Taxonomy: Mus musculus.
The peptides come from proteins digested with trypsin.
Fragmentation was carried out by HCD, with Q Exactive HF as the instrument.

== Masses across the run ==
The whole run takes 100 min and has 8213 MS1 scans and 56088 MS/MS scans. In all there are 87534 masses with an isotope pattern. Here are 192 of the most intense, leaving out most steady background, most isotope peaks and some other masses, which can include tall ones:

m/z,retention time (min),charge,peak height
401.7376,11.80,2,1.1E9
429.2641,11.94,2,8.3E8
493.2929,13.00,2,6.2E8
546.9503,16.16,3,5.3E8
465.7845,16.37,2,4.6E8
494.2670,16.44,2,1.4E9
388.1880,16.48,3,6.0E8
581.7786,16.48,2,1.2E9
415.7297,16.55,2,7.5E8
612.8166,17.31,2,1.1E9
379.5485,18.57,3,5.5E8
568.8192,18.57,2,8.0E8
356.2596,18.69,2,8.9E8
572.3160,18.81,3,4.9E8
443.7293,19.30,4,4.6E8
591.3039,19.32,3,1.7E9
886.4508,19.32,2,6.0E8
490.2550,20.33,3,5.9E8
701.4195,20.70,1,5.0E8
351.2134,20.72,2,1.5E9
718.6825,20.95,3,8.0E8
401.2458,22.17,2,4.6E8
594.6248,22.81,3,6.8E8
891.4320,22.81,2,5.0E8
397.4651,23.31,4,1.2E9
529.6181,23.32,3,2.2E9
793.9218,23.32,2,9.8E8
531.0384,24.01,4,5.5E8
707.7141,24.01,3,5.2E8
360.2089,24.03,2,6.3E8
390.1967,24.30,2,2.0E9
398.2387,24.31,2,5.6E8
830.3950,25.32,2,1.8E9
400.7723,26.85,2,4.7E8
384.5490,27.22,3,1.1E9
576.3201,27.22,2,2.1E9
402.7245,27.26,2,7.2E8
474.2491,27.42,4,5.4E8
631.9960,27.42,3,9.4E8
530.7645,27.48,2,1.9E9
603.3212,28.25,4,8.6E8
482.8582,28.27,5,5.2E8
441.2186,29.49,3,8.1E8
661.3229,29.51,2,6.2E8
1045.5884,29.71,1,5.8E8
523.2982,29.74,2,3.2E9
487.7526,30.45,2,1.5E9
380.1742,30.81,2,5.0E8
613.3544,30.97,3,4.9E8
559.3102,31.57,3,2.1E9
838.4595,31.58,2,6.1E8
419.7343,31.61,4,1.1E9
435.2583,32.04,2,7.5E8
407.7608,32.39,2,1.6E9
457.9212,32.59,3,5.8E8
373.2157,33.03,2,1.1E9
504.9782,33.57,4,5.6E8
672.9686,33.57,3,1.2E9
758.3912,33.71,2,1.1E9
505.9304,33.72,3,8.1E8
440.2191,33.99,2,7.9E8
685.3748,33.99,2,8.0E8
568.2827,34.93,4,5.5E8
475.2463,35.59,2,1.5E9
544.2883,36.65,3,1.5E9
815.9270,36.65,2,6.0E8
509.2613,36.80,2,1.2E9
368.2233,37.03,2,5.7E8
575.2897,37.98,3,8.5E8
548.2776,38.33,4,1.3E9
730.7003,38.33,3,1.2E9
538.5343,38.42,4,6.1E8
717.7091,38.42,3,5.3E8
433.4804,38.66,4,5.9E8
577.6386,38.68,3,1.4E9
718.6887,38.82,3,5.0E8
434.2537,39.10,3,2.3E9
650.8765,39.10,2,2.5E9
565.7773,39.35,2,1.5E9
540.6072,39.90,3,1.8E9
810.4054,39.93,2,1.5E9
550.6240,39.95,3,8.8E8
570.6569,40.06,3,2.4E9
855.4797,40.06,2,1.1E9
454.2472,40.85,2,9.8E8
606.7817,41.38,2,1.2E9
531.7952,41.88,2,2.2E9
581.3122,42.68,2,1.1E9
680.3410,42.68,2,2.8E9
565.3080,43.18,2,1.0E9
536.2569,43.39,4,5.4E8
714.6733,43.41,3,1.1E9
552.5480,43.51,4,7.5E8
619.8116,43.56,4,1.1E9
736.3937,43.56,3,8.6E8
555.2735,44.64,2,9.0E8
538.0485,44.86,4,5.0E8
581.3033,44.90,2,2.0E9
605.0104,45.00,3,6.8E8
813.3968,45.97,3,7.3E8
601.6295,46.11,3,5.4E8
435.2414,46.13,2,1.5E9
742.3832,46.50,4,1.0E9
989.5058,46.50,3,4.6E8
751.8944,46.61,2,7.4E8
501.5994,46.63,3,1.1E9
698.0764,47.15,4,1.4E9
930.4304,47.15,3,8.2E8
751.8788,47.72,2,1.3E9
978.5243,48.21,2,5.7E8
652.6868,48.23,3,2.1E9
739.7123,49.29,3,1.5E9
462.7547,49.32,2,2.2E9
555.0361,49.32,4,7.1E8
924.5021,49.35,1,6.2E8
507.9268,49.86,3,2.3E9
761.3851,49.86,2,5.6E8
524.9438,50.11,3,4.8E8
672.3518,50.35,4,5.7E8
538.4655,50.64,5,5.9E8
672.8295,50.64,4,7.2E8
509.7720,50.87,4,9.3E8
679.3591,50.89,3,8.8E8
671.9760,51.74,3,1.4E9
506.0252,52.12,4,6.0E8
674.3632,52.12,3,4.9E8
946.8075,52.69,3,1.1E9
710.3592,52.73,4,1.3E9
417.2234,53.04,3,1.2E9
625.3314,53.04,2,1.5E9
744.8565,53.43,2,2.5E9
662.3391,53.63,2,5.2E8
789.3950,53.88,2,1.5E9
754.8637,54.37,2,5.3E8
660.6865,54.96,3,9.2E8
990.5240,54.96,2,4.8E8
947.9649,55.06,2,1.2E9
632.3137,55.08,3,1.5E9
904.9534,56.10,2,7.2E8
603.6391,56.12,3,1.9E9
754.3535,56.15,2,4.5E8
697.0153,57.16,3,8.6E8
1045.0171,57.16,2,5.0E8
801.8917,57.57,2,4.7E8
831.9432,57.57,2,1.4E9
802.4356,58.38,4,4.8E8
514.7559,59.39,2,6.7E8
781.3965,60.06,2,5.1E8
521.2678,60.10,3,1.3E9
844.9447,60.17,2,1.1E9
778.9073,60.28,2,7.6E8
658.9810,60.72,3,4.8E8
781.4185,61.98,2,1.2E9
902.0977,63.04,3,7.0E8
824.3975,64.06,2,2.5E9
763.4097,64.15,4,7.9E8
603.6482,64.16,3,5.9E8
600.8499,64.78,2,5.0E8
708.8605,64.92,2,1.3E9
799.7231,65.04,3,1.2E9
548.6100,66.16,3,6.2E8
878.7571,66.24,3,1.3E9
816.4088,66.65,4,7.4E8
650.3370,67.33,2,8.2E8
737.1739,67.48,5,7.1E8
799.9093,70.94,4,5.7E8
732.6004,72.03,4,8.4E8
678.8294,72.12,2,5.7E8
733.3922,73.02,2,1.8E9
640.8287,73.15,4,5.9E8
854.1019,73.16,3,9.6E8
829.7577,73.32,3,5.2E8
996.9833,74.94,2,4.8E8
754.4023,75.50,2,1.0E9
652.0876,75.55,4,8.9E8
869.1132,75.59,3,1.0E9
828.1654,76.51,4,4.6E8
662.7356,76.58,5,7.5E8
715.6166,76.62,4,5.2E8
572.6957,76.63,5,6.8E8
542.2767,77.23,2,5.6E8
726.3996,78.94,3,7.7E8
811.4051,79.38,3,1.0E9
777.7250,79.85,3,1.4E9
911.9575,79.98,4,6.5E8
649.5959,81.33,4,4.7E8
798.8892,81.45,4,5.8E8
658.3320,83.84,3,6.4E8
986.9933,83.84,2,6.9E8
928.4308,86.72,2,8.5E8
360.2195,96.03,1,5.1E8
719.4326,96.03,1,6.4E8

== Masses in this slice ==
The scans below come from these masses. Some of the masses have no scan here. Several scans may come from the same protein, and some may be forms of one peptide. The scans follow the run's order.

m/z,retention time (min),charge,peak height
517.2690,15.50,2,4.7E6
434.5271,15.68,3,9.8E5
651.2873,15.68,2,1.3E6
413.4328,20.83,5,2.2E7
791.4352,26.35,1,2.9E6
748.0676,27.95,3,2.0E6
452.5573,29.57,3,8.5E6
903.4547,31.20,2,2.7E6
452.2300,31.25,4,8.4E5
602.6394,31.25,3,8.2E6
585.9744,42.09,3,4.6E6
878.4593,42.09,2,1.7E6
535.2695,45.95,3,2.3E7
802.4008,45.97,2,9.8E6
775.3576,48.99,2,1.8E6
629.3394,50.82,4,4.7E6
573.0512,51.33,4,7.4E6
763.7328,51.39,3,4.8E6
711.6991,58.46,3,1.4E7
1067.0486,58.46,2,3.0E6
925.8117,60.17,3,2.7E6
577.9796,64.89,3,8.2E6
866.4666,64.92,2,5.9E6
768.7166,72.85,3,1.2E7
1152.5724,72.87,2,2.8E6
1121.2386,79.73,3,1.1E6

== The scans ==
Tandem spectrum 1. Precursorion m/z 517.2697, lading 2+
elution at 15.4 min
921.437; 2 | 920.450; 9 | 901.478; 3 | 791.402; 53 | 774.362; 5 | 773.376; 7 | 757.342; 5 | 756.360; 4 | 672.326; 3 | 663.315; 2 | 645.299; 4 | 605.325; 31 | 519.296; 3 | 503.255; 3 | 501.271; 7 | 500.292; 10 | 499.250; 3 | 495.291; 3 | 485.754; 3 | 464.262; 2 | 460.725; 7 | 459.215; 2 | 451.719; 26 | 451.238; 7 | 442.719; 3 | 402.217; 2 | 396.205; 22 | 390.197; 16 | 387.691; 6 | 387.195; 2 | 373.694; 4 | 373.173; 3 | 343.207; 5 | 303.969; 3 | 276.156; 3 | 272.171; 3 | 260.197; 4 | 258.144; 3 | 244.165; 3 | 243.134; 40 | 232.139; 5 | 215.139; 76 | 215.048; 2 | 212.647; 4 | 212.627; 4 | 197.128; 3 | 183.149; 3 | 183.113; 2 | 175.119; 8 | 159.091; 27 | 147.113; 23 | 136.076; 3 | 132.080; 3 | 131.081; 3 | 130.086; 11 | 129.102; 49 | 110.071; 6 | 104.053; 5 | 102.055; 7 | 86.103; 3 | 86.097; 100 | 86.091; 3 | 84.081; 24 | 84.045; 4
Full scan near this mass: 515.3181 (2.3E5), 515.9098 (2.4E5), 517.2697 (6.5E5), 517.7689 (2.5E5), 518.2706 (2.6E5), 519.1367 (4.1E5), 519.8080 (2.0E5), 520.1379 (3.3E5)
Putative IDs:
#1 IEWSKNEK | 0.99
From: Titin (Ttn, A2ASS6)
Annotated peaks:
84.05	imm. E-H2O
84.08	imm. K-NH3
86.10	imm. L/I
102.06	imm. E
129.10	y(1)-H2O
130.09	y(1)-NH3
147.11	y(1)
159.09	imm. W
215.14	a(2)
243.13	b(2)
258.14	y(2)-H2O
276.16	y(2)
373.17	y(3)-NH3
387.20	y(6)-H2O^2
387.69	y(6)-NH3^2
390.20	y(3)
396.21	y(6)^2
451.72	y(7)-H2O^2
460.73	y(7)^2
501.27	y(4)-NH3
605.33	y(5)
791.40	y(6)
920.45	y(7)

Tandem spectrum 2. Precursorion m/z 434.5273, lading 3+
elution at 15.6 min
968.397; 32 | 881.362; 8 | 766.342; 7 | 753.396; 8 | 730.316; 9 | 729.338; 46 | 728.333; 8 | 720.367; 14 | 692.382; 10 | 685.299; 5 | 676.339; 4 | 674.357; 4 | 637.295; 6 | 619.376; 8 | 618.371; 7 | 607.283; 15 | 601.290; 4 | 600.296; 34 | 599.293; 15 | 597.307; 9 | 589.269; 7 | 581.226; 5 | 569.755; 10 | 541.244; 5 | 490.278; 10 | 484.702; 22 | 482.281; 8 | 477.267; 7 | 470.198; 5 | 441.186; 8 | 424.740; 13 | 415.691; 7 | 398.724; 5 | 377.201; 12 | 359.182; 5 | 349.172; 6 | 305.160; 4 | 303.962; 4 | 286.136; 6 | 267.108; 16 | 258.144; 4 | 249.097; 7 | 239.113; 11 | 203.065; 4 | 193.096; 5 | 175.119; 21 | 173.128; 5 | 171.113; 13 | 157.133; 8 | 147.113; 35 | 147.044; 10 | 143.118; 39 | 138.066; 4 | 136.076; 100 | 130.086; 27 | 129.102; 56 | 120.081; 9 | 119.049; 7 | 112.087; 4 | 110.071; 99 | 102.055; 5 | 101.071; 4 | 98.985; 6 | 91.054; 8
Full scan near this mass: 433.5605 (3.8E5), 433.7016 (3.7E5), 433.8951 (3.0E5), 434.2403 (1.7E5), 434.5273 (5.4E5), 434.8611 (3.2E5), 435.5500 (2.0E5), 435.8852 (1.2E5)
Putative IDs:
#1 YGISDEC[Carbamidomethyl]KSDK | 0.99
From: Titin (Ttn, A2ASS6)
Annotated peaks:
102.06	imm. E
129.10	y(1)-H2O
130.09	y(1)-NH3
136.08	imm. Y
147.11	y(1)
193.10	a(2)
258.14	internal-GIS
349.17	y(3)
441.19	y(7)^2
477.27	y(4)
484.70	y(8)^2
541.24	y(9)^2
569.76	y(10)^2
637.30	y(5)
766.34	y(6)
881.36	y(7)
968.40	y(8)

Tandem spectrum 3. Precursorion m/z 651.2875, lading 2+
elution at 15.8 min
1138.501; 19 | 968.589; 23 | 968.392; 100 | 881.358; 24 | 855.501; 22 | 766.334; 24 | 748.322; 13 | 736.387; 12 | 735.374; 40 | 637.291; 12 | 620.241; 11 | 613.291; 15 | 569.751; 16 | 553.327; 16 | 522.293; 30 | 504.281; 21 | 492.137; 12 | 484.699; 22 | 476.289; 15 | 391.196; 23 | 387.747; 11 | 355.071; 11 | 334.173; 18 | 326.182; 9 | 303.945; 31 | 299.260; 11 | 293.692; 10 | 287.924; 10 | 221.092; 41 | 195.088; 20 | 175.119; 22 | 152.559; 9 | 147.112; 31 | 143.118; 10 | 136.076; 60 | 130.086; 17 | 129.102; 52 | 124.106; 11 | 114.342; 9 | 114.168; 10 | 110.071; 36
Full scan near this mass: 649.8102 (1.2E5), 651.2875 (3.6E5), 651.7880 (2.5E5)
The same neutral mass as scan 2, at another charge and at about the same time. Recurring here: that scan's y(1), y(5), y(6), y(7), y(8), y(8)^2 and y(10)^2.
Putative IDs:
#1 YGISDEC[Carbamidomethyl]KSDK | 0.99
From: Titin (Ttn, A2ASS6)
Annotated peaks:
129.10	y(1)-H2O
130.09	y(1)-NH3
136.08	imm. Y
147.11	y(1)
221.09	b(2)
334.17	b(3)
484.70	y(8)^2
492.14	internal-SDEC[Carbamidomethyl]
569.75	y(10)^2
637.29	y(5)
748.32	y(6)-H2O
766.33	y(6)
881.36	y(7)
968.39	y(8)
1138.50	y(10)

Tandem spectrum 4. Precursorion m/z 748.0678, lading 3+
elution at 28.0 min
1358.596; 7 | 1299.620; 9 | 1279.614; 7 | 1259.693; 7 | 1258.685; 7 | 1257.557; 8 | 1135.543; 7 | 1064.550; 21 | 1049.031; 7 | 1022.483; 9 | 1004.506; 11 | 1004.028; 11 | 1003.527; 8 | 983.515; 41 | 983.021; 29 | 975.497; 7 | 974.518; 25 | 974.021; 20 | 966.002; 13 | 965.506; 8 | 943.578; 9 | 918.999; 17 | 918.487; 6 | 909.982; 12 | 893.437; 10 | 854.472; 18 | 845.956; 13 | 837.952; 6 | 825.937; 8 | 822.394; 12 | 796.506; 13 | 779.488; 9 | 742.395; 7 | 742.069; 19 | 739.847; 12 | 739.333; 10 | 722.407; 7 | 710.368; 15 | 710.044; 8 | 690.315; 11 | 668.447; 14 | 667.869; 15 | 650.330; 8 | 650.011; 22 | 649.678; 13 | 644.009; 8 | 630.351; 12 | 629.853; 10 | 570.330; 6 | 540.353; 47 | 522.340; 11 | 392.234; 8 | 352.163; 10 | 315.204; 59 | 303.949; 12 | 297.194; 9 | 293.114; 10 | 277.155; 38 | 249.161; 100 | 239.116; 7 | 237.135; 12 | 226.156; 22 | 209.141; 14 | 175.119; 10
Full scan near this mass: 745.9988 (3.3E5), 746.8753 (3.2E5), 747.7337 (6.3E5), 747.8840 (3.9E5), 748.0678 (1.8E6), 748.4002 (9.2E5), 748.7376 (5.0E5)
Putative IDs:
#1 HVDLKWEPPKNDGGRPIQR | 0.90
From: Titin (Ttn, A2ASS6)
Annotated peaks:
175.12	y(1)
209.14	a(2)
237.14	b(2)
352.16	b(3)
392.23	y(7)^2
667.87	y(12)^2
742.07	prec-H2O^3
742.40	prec-NH3^3
1003.53	y(17)^2
1004.03	y(17)^2+i

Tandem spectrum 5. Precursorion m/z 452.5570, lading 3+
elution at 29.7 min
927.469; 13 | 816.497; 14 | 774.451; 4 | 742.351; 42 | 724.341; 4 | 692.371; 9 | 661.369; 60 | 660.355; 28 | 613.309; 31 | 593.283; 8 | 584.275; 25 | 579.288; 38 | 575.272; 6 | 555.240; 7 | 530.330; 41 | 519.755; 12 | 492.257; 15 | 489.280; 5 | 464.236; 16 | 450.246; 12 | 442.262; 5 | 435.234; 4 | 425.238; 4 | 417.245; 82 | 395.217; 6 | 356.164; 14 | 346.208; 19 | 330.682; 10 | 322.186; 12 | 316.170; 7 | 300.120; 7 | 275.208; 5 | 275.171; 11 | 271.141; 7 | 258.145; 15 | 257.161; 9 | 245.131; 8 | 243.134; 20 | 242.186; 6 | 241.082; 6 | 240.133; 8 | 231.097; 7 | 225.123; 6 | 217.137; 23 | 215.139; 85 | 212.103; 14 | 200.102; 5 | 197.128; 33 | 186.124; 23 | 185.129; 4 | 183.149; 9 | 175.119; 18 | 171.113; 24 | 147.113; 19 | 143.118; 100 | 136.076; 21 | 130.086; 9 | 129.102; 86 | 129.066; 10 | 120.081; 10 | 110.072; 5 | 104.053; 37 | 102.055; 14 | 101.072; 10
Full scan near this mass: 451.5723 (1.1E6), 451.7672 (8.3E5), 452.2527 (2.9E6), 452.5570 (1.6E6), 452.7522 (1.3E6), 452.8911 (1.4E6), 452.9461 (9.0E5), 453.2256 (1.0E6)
Putative IDs:
#1 GLEEGKEYQFR | 0.99
From: Titin (Ttn, A2ASS6)
Annotated peaks:
101.07	imm. Q
102.06	imm. E
120.08	imm. F
136.08	imm. Y
143.12	a(2)
171.11	b(2)
175.12	y(1)
322.19	y(2)
450.25	y(3)
464.24	y(7)^2
519.76	y(8)-H2O^2
584.28	y(9)-H2O^2
593.28	y(9)^2
613.31	y(4)
724.34	y(5)-H2O
742.35	y(5)
927.47	y(7)
Likely co-fragmented peptide: GGPLSGPYR (2+, m/z 452.24): b(3) 212.10, y(3) 435.23, y(4) 492.26, y(5) 579.29, y(6) 692.37

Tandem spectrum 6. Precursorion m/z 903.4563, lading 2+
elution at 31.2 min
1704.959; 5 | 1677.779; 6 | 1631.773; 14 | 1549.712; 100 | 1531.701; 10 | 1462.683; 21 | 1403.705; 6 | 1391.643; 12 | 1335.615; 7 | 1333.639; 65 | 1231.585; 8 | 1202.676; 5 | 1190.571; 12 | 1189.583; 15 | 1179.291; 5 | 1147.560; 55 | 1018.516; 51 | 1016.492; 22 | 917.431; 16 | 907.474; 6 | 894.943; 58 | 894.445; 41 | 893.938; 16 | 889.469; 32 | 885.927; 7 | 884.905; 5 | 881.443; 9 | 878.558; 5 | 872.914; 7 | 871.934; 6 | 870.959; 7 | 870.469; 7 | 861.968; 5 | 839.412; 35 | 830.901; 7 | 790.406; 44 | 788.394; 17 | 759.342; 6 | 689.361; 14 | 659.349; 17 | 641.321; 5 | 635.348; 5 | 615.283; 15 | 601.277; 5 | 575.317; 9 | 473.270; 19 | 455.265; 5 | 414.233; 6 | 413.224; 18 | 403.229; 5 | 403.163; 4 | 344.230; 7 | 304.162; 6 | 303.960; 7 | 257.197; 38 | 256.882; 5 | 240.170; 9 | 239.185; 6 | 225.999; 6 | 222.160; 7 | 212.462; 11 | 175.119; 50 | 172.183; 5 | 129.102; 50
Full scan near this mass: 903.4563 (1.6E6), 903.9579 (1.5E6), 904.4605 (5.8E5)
Putative IDs:
#1 KKSEWEEVTNTAVER | 0.99
From: Titin (Ttn, A2ASS6)
Annotated peaks:
175.12	y(1)
239.19	b(2)-H2O
240.17	b(2)-NH3
257.20	b(2)
304.16	y(2)
344.23	b(3)
403.16	internal-SEW
403.23	y(3)
455.27	b(4)-H2O
473.27	b(4)
575.32	y(5)
659.35	b(5)
689.36	y(6)
788.39	b(6)
790.41	y(7)
830.90	y(14)-NH3^2
839.41	y(14)^2
889.47	y(8)
894.45	prec-H2O^2
894.94	prec-NH3^2
917.43	b(7)
1016.49	b(8)
1018.52	y(9)
1147.56	y(10)
1231.59	b(10)
1333.64	y(11)
1462.68	y(12)
1531.70	y(13)-H2O
1549.71	y(13)
1631.77	b(14)
Likely co-fragmented peptide: FIINDREVSDSDTHR (2+, m/z 902.43): y(3) 413.22, y(5) 615.28, b(10) 1189.58, b(12) 1391.64

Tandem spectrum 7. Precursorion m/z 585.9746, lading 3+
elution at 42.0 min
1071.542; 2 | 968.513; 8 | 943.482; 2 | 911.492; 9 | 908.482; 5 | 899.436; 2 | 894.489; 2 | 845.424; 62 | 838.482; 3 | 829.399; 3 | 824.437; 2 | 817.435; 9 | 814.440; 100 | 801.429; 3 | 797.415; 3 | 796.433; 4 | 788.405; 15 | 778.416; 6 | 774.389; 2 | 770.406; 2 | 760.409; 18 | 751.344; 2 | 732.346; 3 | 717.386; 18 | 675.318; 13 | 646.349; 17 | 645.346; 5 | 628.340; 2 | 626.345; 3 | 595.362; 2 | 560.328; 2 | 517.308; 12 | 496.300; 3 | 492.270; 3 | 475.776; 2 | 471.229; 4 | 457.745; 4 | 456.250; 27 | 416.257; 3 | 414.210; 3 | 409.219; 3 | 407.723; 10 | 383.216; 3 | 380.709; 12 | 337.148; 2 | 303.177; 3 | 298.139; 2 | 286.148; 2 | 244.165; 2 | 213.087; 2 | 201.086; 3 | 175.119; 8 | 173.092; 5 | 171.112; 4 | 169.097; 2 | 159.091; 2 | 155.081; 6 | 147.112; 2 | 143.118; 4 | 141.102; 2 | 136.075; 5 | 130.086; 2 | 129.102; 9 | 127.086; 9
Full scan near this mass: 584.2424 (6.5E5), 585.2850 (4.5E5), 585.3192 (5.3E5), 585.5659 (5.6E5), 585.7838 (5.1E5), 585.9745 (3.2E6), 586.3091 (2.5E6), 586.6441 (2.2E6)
Putative IDs:
#1 AENRFGIGPPAETIQR | 0.99
From: Titin (Ttn, A2ASS6)
Annotated peaks:
127.09	internal-GP-CO
141.10	internal-PA-CO
143.12	internal-GI-CO
155.08	internal-GP
169.10	internal-PA
171.11	internal-GI
173.09	a(2)
175.12	y(1)
201.09	b(2)
286.15	y(2)-NH3
298.14	internal-PAE
303.18	y(2)
407.72	y(7)^2
414.21	b(8)-H2O^2
416.26	y(3)
456.25	y(8)^2
471.23	b(4)
517.31	y(4)
628.34	y(5)-H2O
646.35	y(5)
675.32	b(6)
717.39	y(6)
760.41	a(7)
778.42	y(14)^2
788.41	b(7)
796.43	y(7)-H2O
797.42	y(7)-NH3
814.44	y(7)
817.44	a(8)
845.42	b(8)
911.49	y(8)
968.51	y(9)

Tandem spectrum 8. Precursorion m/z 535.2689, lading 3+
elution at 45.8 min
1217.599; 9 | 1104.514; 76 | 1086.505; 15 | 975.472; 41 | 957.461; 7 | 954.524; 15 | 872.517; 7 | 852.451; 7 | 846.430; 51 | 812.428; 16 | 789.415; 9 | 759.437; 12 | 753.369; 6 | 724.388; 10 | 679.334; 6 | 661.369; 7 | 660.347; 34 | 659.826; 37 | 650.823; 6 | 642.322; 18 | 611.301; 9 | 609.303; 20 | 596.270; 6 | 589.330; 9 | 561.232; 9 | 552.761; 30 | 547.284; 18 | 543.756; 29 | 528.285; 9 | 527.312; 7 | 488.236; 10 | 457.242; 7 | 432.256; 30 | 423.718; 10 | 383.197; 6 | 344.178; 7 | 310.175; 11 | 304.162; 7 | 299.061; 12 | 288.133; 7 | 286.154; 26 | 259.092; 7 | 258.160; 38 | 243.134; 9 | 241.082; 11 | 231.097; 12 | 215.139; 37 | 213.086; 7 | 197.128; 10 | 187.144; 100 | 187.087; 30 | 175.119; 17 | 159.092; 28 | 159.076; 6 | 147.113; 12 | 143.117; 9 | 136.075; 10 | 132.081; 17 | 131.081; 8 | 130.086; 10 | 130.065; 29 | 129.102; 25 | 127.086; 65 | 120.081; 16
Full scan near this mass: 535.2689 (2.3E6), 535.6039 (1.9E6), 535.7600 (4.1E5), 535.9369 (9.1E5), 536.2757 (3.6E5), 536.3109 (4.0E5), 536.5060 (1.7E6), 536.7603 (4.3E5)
Putative IDs:
#1 VWTIEEGELDKER | 0.99
From: Titin (Ttn, A2ASS6)
Annotated peaks:
159.09	imm. W
175.12	y(1)
187.14	internal-TI-CO
197.13	internal-TI-H2O
215.14	internal-TI
231.10	internal-EE-CO
241.08	internal-EE-H2O
243.13	internal-IE
258.16	a(2)
259.09	internal-EE
286.15	b(2)
288.13	internal-WT
304.16	y(2)
344.18	internal-TIE
423.72	y(7)^2
432.26	y(3)
488.24	y(8)^2
543.76	y(9)-H2O^2
547.28	y(4)
552.76	y(9)^2
609.30	y(10)^2
650.82	b(11)^2
659.83	y(11)^2
789.42	y(6)
846.43	y(7)
957.46	y(8)-H2O
975.47	y(8)
1086.51	y(9)-H2O
1104.51	y(9)
1217.60	y(10)

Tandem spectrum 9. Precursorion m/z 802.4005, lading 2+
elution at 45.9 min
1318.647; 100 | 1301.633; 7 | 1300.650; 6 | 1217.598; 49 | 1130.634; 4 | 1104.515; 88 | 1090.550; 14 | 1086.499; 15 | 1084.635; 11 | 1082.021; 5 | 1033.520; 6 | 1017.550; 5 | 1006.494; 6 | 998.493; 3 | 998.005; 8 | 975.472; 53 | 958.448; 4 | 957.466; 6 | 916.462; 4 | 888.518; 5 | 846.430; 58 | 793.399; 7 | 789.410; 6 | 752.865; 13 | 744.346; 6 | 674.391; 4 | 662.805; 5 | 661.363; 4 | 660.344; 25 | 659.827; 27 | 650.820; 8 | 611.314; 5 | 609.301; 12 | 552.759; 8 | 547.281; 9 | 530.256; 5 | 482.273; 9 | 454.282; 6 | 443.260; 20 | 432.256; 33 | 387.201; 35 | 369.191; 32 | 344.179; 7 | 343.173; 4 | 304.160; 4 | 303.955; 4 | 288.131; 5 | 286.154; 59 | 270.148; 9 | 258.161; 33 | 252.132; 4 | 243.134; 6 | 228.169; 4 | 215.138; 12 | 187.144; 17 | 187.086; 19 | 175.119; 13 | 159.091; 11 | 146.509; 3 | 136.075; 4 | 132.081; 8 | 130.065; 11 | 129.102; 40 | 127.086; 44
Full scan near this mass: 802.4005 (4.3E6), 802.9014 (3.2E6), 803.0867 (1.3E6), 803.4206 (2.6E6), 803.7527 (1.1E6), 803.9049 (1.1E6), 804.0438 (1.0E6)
The same neutral mass as scan 8, at another charge and at about the same time. Shared peaks include scan 8's y(6), y(7), y(8), y(9), y(9)^2, y(10), y(10)^2 and y(11)^2.
Putative IDs:
#1 VWTIEEGELDKER | 0.99
From: Titin (Ttn, A2ASS6)
Annotated peaks:
159.09	imm. W
175.12	y(1)
187.14	internal-TI-CO
215.14	internal-TI
243.13	internal-IE
258.16	a(2)
286.15	b(2)
288.13	internal-WT
304.16	y(2)
344.18	internal-TIE
369.19	b(3)-H2O
387.20	b(3)
432.26	y(3)
482.27	b(4)-H2O
530.26	y(4)-NH3
547.28	y(4)
552.76	y(9)^2
609.30	y(10)^2
611.31	b(5)-H2O
650.82	b(11)^2
659.83	y(11)^2
744.35	y(12)-NH3^2
752.87	y(12)^2
789.41	y(6)
793.40	prec-H2O^2
846.43	y(7)
957.47	y(8)-H2O
958.45	y(8)-NH3
975.47	y(8)
1086.50	y(9)-H2O
1104.52	y(9)
1217.60	y(10)
1300.65	b(11)
1318.65	y(11)

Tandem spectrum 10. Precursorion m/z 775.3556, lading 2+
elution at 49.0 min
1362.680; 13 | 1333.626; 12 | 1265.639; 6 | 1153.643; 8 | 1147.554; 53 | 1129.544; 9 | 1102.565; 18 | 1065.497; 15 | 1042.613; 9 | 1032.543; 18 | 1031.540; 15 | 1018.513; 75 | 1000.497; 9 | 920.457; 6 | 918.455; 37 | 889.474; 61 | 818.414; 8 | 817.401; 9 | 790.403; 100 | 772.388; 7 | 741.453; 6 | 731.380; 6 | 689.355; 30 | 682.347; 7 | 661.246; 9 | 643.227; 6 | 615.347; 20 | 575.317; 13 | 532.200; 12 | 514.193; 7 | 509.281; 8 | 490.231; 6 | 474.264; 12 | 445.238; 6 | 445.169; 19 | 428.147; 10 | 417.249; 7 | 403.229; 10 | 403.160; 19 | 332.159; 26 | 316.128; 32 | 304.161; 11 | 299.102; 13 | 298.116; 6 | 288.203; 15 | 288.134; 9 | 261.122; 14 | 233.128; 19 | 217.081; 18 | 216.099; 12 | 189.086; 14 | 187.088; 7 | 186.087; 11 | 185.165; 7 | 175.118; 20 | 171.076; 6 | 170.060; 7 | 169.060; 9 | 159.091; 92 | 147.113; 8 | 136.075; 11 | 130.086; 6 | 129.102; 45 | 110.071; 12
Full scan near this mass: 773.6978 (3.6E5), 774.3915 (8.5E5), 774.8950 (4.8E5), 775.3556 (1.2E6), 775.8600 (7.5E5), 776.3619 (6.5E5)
Against scan 6, the neutral mass is about 256.20 Da lighter. Shared peaks include scan 6's y(3), y(5), y(6), y(7), y(8), y(9), y(10) and y(11). Moved by the same mass: that scan's b(6) to 532.20 (b(4) here), b(7) to 661.25 (b(5) here).
Putative IDs:
#1 SEWEEVTNTAVER | 0.90
From: Titin (Ttn, A2ASS6)
Annotated peaks:
159.09	imm. W
175.12	y(1)
189.09	a(2)
216.10	internal-TN
217.08	b(2)
288.13	internal-EW-CO
298.12	internal-EW-H2O
304.16	y(2)
316.13	internal-EW
403.16	b(3)
403.23	y(3)
445.17	internal-EWE
445.24	y(8)^2
474.26	y(4)
514.19	b(4)-H2O
532.20	b(4)
575.32	y(5)
643.23	b(5)-H2O
661.25	b(5)
689.36	y(6)
772.39	y(7)-H2O
790.40	y(7)
889.47	y(8)
1000.50	y(9)-H2O
1018.51	y(9)
1129.54	y(10)-H2O
1147.55	y(10)
1333.63	y(11)
Likely co-fragmented peptide: GQPYAITSDTPELR (2+, m/z 774.39): b(2) 186.09, y(2) 288.20, y(5) 615.35, y(7) 817.40, y(8) 918.46, y(9) 1031.54, y(10) 1102.57, y(11) 1265.64, y(12) 1362.68

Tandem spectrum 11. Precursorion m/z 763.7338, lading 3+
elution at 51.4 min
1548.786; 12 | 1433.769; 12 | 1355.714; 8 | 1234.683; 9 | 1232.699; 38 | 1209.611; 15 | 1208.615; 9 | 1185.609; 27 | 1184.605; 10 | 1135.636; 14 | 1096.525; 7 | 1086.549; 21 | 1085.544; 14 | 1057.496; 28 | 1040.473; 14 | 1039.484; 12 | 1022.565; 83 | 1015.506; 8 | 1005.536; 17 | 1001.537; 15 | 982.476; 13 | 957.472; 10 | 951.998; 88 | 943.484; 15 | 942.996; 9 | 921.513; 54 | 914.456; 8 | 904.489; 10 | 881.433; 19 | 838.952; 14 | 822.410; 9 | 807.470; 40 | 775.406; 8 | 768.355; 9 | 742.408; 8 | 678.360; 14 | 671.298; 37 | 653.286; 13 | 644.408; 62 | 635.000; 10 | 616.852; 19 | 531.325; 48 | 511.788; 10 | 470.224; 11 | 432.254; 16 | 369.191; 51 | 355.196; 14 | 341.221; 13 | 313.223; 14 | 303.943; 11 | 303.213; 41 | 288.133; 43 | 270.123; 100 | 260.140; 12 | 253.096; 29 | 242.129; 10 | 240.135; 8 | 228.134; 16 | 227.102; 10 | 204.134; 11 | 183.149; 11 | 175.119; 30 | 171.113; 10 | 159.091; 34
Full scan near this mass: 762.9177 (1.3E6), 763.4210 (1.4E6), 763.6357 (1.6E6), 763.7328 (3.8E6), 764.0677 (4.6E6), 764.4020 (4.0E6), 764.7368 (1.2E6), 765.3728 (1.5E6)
Putative IDs:
#1 WTVPEKDGGSPITNYIVEKR | 0.99
From: Titin (Ttn, A2ASS6)
Annotated peaks:
159.09	imm. W
175.12	y(1)
227.10	internal-PE
260.14	a(2)
270.12	b(2)-H2O
288.13	b(2)
303.21	y(2)
355.20	internal-PEK
369.19	b(3)-H2O
432.25	y(3)
470.22	internal-PEKD
511.79	y(8)^2
531.33	y(4)
616.85	y(10)^2
635.00	y(17)^3
644.41	y(5)
807.47	y(6)
838.95	y(15)^2
904.49	y(7)-NH3
921.51	y(7)
943.00	y(17)-H2O^2
943.48	y(17)-NH3^2
952.00	y(17)^2
1001.54	y(18)^2
1005.54	y(8)-NH3
1022.57	y(8)
1039.48	b(10)-H2O
1040.47	b(10)-NH3
1057.50	b(10)
1135.64	y(9)
1232.70	y(10)
1433.77	y(13)
1548.79	y(14)

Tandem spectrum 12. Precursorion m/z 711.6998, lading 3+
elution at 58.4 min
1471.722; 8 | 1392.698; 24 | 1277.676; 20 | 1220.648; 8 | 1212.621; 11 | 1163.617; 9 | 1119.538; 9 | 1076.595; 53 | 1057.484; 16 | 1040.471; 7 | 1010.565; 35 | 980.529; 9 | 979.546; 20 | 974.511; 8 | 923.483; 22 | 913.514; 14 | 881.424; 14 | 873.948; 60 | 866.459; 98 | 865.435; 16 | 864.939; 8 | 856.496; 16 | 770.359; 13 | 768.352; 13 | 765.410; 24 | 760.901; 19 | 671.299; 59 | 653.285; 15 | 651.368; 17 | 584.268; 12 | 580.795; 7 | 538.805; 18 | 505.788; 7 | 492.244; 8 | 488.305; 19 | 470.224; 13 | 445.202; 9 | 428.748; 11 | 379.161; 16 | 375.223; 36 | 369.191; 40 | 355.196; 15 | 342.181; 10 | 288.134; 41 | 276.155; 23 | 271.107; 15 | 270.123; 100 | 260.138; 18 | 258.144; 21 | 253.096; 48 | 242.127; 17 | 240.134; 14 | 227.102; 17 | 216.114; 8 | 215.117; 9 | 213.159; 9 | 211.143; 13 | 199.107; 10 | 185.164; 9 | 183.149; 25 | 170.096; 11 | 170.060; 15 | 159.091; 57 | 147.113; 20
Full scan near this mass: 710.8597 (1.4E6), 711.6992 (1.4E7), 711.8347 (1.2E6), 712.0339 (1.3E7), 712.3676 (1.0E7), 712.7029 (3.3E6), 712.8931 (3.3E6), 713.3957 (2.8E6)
Against scan 11, the neutral mass is about 156.10 Da lighter. Recurring here: scan 11's b(2) and b(10). Shifted by that mass: that scan's y(2) to 147.11 (y(1) here), y(3) to 276.16 (y(2) here), y(4) to 375.22 (y(3) here), y(5) to 488.31 (y(4) here), y(6) to 651.37 (y(5) here).
Putative IDs:
#1 WTVPEKDGGSPITNYIVEK | 0.99
From: Titin (Ttn, A2ASS6)
Annotated peaks:
147.11	y(1)
159.09	imm. W
183.15	internal-PI-CO
185.16	internal-IV-CO
199.11	internal-PE-CO
211.14	internal-PI
213.16	internal-IV
227.10	internal-PE
258.14	y(2)-H2O
260.14	a(2)
270.12	b(2)-H2O
276.16	y(2)
288.13	b(2)
355.20	internal-PEK
369.19	b(3)-H2O
375.22	y(3)
379.16	internal-TNY
470.22	internal-PEKD
488.31	y(4)
492.24	internal-ITNY
538.81	y(9)^2
584.27	internal-PEKDGG
651.37	y(5)
760.90	y(14)^2
765.41	y(6)
864.94	y(16)-H2O^2
865.44	y(16)-NH3^2
866.46	y(7)
873.95	y(16)^2
923.48	y(17)^2
979.55	y(8)
1040.47	b(10)-NH3
1057.48	b(10)
1076.60	y(9)
1163.62	y(10)
1220.65	y(11)
1277.68	y(12)
1392.70	y(13)

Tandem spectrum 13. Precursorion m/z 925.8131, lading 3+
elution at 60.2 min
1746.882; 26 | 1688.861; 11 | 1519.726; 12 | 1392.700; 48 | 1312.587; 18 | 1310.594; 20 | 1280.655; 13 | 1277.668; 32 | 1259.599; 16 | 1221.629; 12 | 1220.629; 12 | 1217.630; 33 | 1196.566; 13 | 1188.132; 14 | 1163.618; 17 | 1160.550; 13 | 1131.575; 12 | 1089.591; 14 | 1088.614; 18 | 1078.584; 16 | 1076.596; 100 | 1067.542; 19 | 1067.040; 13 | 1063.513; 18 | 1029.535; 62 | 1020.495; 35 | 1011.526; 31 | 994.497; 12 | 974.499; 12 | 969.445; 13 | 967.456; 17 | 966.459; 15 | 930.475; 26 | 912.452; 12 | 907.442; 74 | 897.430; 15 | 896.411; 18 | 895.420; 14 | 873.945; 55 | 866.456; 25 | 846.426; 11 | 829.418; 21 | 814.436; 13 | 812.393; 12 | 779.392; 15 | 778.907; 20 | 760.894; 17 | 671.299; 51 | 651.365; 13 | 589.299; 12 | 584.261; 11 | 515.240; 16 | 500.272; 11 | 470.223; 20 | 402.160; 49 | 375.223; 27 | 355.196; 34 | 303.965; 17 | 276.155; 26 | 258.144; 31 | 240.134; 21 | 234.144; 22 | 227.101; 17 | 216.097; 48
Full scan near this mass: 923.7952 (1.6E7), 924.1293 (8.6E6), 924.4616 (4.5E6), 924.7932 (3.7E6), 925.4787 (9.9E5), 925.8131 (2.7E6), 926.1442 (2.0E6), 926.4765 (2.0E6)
Relative to scan 12, the neutral mass is about 642.34 Da heavier. The peaks in common include scan 12's y(7), y(9), y(10), y(11), y(12), y(13), y(14)^2 and y(16)^2. Shifted by that mass: scan 12's b(2) to 930.48 (b(8) here).
Putative IDs:
#1 NTADLKWTVPEKDGGSPITNYIVEK | 0.99
From: Titin (Ttn, A2ASS6)
Annotated peaks:
216.10	b(2)
227.10	internal-PE
258.14	y(2)-H2O
276.16	y(2)
355.20	internal-PEK
375.22	y(3)
402.16	b(4)
470.22	internal-PEKD
515.24	b(5)
584.26	internal-PEKDGG
589.30	internal-PITNY
651.37	y(5)
760.89	y(14)^2
812.39	b(7)-NH3
829.42	b(7)
866.46	y(7)
873.95	y(16)^2
912.45	b(8)-H2O
930.48	b(8)
1011.53	b(9)-H2O
1029.54	b(9)
1067.04	y(19)^2
1067.54	y(19)^2+i
1076.60	y(9)
1163.62	y(10)
1220.63	y(11)
1221.63	y(11)+i
1277.67	y(12)
1280.66	y(23)^2
1392.70	y(13)
1746.88	y(16)

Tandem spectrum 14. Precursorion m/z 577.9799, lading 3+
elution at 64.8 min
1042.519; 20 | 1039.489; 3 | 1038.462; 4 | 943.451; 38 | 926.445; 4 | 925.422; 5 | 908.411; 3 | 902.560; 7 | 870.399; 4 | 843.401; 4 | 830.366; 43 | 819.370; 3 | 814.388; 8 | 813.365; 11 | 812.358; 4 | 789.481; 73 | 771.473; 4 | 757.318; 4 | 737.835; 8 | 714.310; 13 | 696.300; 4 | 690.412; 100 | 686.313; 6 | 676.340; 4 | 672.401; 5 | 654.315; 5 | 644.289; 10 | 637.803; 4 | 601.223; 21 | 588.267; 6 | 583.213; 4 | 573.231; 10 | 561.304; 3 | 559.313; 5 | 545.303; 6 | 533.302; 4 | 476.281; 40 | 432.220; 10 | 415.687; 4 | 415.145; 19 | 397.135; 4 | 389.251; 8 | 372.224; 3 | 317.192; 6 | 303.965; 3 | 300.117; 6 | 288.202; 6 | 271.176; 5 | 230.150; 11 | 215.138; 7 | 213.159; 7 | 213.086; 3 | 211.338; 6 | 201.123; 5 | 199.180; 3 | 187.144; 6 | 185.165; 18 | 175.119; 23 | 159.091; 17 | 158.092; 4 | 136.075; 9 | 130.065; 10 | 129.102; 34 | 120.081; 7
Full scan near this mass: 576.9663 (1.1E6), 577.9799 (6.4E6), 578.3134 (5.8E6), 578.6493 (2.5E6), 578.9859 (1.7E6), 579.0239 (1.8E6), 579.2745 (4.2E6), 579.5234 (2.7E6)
Putative IDs:
#1 TKPDSDWIVITSTLR | 0.98
From: Titin (Ttn, A2ASS6)
Annotated peaks:
158.09	y(1)-NH3
159.09	imm. W
175.12	y(1)
185.17	internal-IV-CO
187.14	internal-IT-CO
213.09	internal-PD
213.16	internal-IV
215.14	internal-IT
230.15	b(2)
271.18	y(2)-NH3
288.20	y(2)
300.12	internal-PDS
372.22	y(3)-NH3
389.25	y(3)
415.15	internal-PDSD
415.69	b(7)^2
476.28	y(4)
559.31	y(5)-H2O
601.22	internal-PDSDW
644.29	b(6)
672.40	y(6)-H2O
690.41	y(6)
714.31	internal-PDSDWI
771.47	y(7)-H2O
789.48	y(7)
812.36	b(7)-H2O
830.37	b(7)
902.56	y(8)
943.45	b(8)
1042.52	b(9)

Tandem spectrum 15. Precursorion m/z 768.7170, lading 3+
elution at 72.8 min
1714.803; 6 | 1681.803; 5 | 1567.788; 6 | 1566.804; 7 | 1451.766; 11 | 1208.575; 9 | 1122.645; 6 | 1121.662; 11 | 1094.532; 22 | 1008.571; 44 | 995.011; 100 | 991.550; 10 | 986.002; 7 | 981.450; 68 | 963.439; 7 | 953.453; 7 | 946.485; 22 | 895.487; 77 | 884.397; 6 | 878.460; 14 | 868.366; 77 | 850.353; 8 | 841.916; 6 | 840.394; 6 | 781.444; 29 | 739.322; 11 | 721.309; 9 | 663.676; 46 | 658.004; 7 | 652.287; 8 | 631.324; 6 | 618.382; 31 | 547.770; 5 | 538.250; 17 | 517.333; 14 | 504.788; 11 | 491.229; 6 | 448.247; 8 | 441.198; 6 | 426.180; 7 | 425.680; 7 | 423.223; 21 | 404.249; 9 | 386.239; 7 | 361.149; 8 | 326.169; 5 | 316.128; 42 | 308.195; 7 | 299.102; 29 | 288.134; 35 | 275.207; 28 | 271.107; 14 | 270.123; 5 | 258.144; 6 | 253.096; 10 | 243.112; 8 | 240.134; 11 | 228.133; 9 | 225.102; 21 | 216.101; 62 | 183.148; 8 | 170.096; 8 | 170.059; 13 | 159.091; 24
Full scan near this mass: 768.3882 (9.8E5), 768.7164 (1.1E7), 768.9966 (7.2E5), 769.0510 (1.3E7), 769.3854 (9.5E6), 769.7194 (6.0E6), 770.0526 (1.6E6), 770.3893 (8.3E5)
Putative IDs:
#1 WEPPLDDGGSEIINYTLEKK | 0.99
From: Titin (Ttn, A2ASS6)
Annotated peaks:
159.09	imm. W
228.13	internal-IN
240.13	internal-EK-H2O
258.14	internal-EK
275.21	y(2)
288.13	a(2)
308.20	internal-PPL
316.13	b(2)
326.17	internal-PLD
386.24	y(3)-H2O
404.25	y(3)
423.22	internal-PPLD
441.20	internal-PLDD
448.25	y(7)^2
504.79	y(8)^2
517.33	y(4)
538.25	internal-PPLDD
618.38	y(5)
631.32	y(17)^3
663.68	y(18)^3
781.44	y(6)
878.46	y(7)-NH3
895.49	y(7)
946.49	y(17)^2
986.00	y(18)-H2O^2
991.55	y(8)-NH3
995.01	y(18)^2
1008.57	y(8)
1121.66	y(9)
1451.77	y(13)
1566.80	y(14)

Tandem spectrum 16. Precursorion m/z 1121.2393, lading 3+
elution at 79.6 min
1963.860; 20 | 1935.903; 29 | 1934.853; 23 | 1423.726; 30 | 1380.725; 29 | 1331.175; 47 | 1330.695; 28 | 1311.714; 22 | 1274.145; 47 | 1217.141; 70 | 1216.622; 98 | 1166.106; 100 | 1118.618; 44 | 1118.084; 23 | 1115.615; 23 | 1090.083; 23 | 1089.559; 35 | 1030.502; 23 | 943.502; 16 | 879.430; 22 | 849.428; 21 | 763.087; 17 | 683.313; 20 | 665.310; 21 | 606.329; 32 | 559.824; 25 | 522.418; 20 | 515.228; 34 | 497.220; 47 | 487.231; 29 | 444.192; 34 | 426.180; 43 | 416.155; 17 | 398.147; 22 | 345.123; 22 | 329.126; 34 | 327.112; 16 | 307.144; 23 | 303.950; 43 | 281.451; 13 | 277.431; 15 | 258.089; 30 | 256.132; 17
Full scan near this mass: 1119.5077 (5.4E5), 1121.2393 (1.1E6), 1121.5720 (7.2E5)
Putative IDs:
#1 APC[Carbamidomethyl]SVSVLDTPGPPINFVFEDIRKDSVLC[Carbamidomethyl]K with an M+1 precursor | 0.90
From: Titin (Ttn, A2ASS6)
Annotated peaks:
258.09	internal-PC[Carbamidomethyl]
307.14	y(2)
327.11	internal-PC[Carbamidomethyl]S-H2O
329.13	b(3)
345.12	internal-PC[Carbamidomethyl]S
398.15	b(4)-H2O
416.16	b(4)
444.19	internal-PC[Carbamidomethyl]SV
487.23	a(5)
497.22	b(5)-H2O
515.23	b(5)
559.82	y(9)^2
606.33	y(5)
683.31	b(7)-H2O
1030.50	b(10)
1118.62	y(9)
1166.11	y(20)^2
1216.62	y(21)^2
1274.15	y(22)^2
1330.70	y(23)^2
1423.73	y(25)^2

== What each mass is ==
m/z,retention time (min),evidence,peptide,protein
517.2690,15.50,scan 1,IEWSKNEK,Ttn
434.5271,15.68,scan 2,YGISDEC[Carbamidomethyl]KSDK,Ttn
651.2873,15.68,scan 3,YGISDEC[Carbamidomethyl]KSDK,Ttn
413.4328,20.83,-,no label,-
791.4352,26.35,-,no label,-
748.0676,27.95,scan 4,HVDLKWEPPKNDGGRPIQR,Ttn
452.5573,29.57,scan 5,GLEEGKEYQFR,Ttn
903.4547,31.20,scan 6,KKSEWEEVTNTAVER,Ttn
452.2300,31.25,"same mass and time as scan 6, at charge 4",KKSEWEEVTNTAVER,Ttn
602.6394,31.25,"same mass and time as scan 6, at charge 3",KKSEWEEVTNTAVER,Ttn
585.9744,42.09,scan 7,AENRFGIGPPAETIQR,Ttn
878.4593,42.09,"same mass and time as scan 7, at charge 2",AENRFGIGPPAETIQR,Ttn
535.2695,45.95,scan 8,VWTIEEGELDKER,Ttn
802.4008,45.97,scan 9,VWTIEEGELDKER,Ttn
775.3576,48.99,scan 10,SEWEEVTNTAVER,Ttn
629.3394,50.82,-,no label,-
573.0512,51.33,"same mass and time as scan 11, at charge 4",WTVPEKDGGSPITNYIVEKR,Ttn
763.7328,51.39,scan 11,WTVPEKDGGSPITNYIVEKR,Ttn
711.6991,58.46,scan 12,WTVPEKDGGSPITNYIVEK,Ttn
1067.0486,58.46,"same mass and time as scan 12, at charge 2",WTVPEKDGGSPITNYIVEK,Ttn
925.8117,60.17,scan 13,NTADLKWTVPEKDGGSPITNYIVEK,Ttn
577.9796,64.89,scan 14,TKPDSDWIVITSTLR,Ttn
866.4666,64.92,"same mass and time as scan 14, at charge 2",TKPDSDWIVITSTLR,Ttn
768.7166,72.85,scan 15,WEPPLDDGGSEIINYTLEKK,Ttn
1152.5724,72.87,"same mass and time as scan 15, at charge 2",WEPPLDDGGSEIINYTLEKK,Ttn
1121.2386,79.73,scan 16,APC[Carbamidomethyl]SVSVLDTPGPPINFVFEDIRKDSVLC[Carbamidomethyl]K with an M+1 precursor,Ttn

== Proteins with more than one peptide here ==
- Scans 1, 2, 3, 4, 5, 6, 7, 8, 9, 10, 11, 12, 13, 14, 15 and 16: 14 peptides of Titin (Ttn, A2ASS6). These scans cover residues 15887-15912, 15988-16006, 16432-16442, 16581-16630, 16633-16647, 16926-16938, 17219-17226, 17331-17345, 17368-17378 and 17776-17791 of its 35213 residues.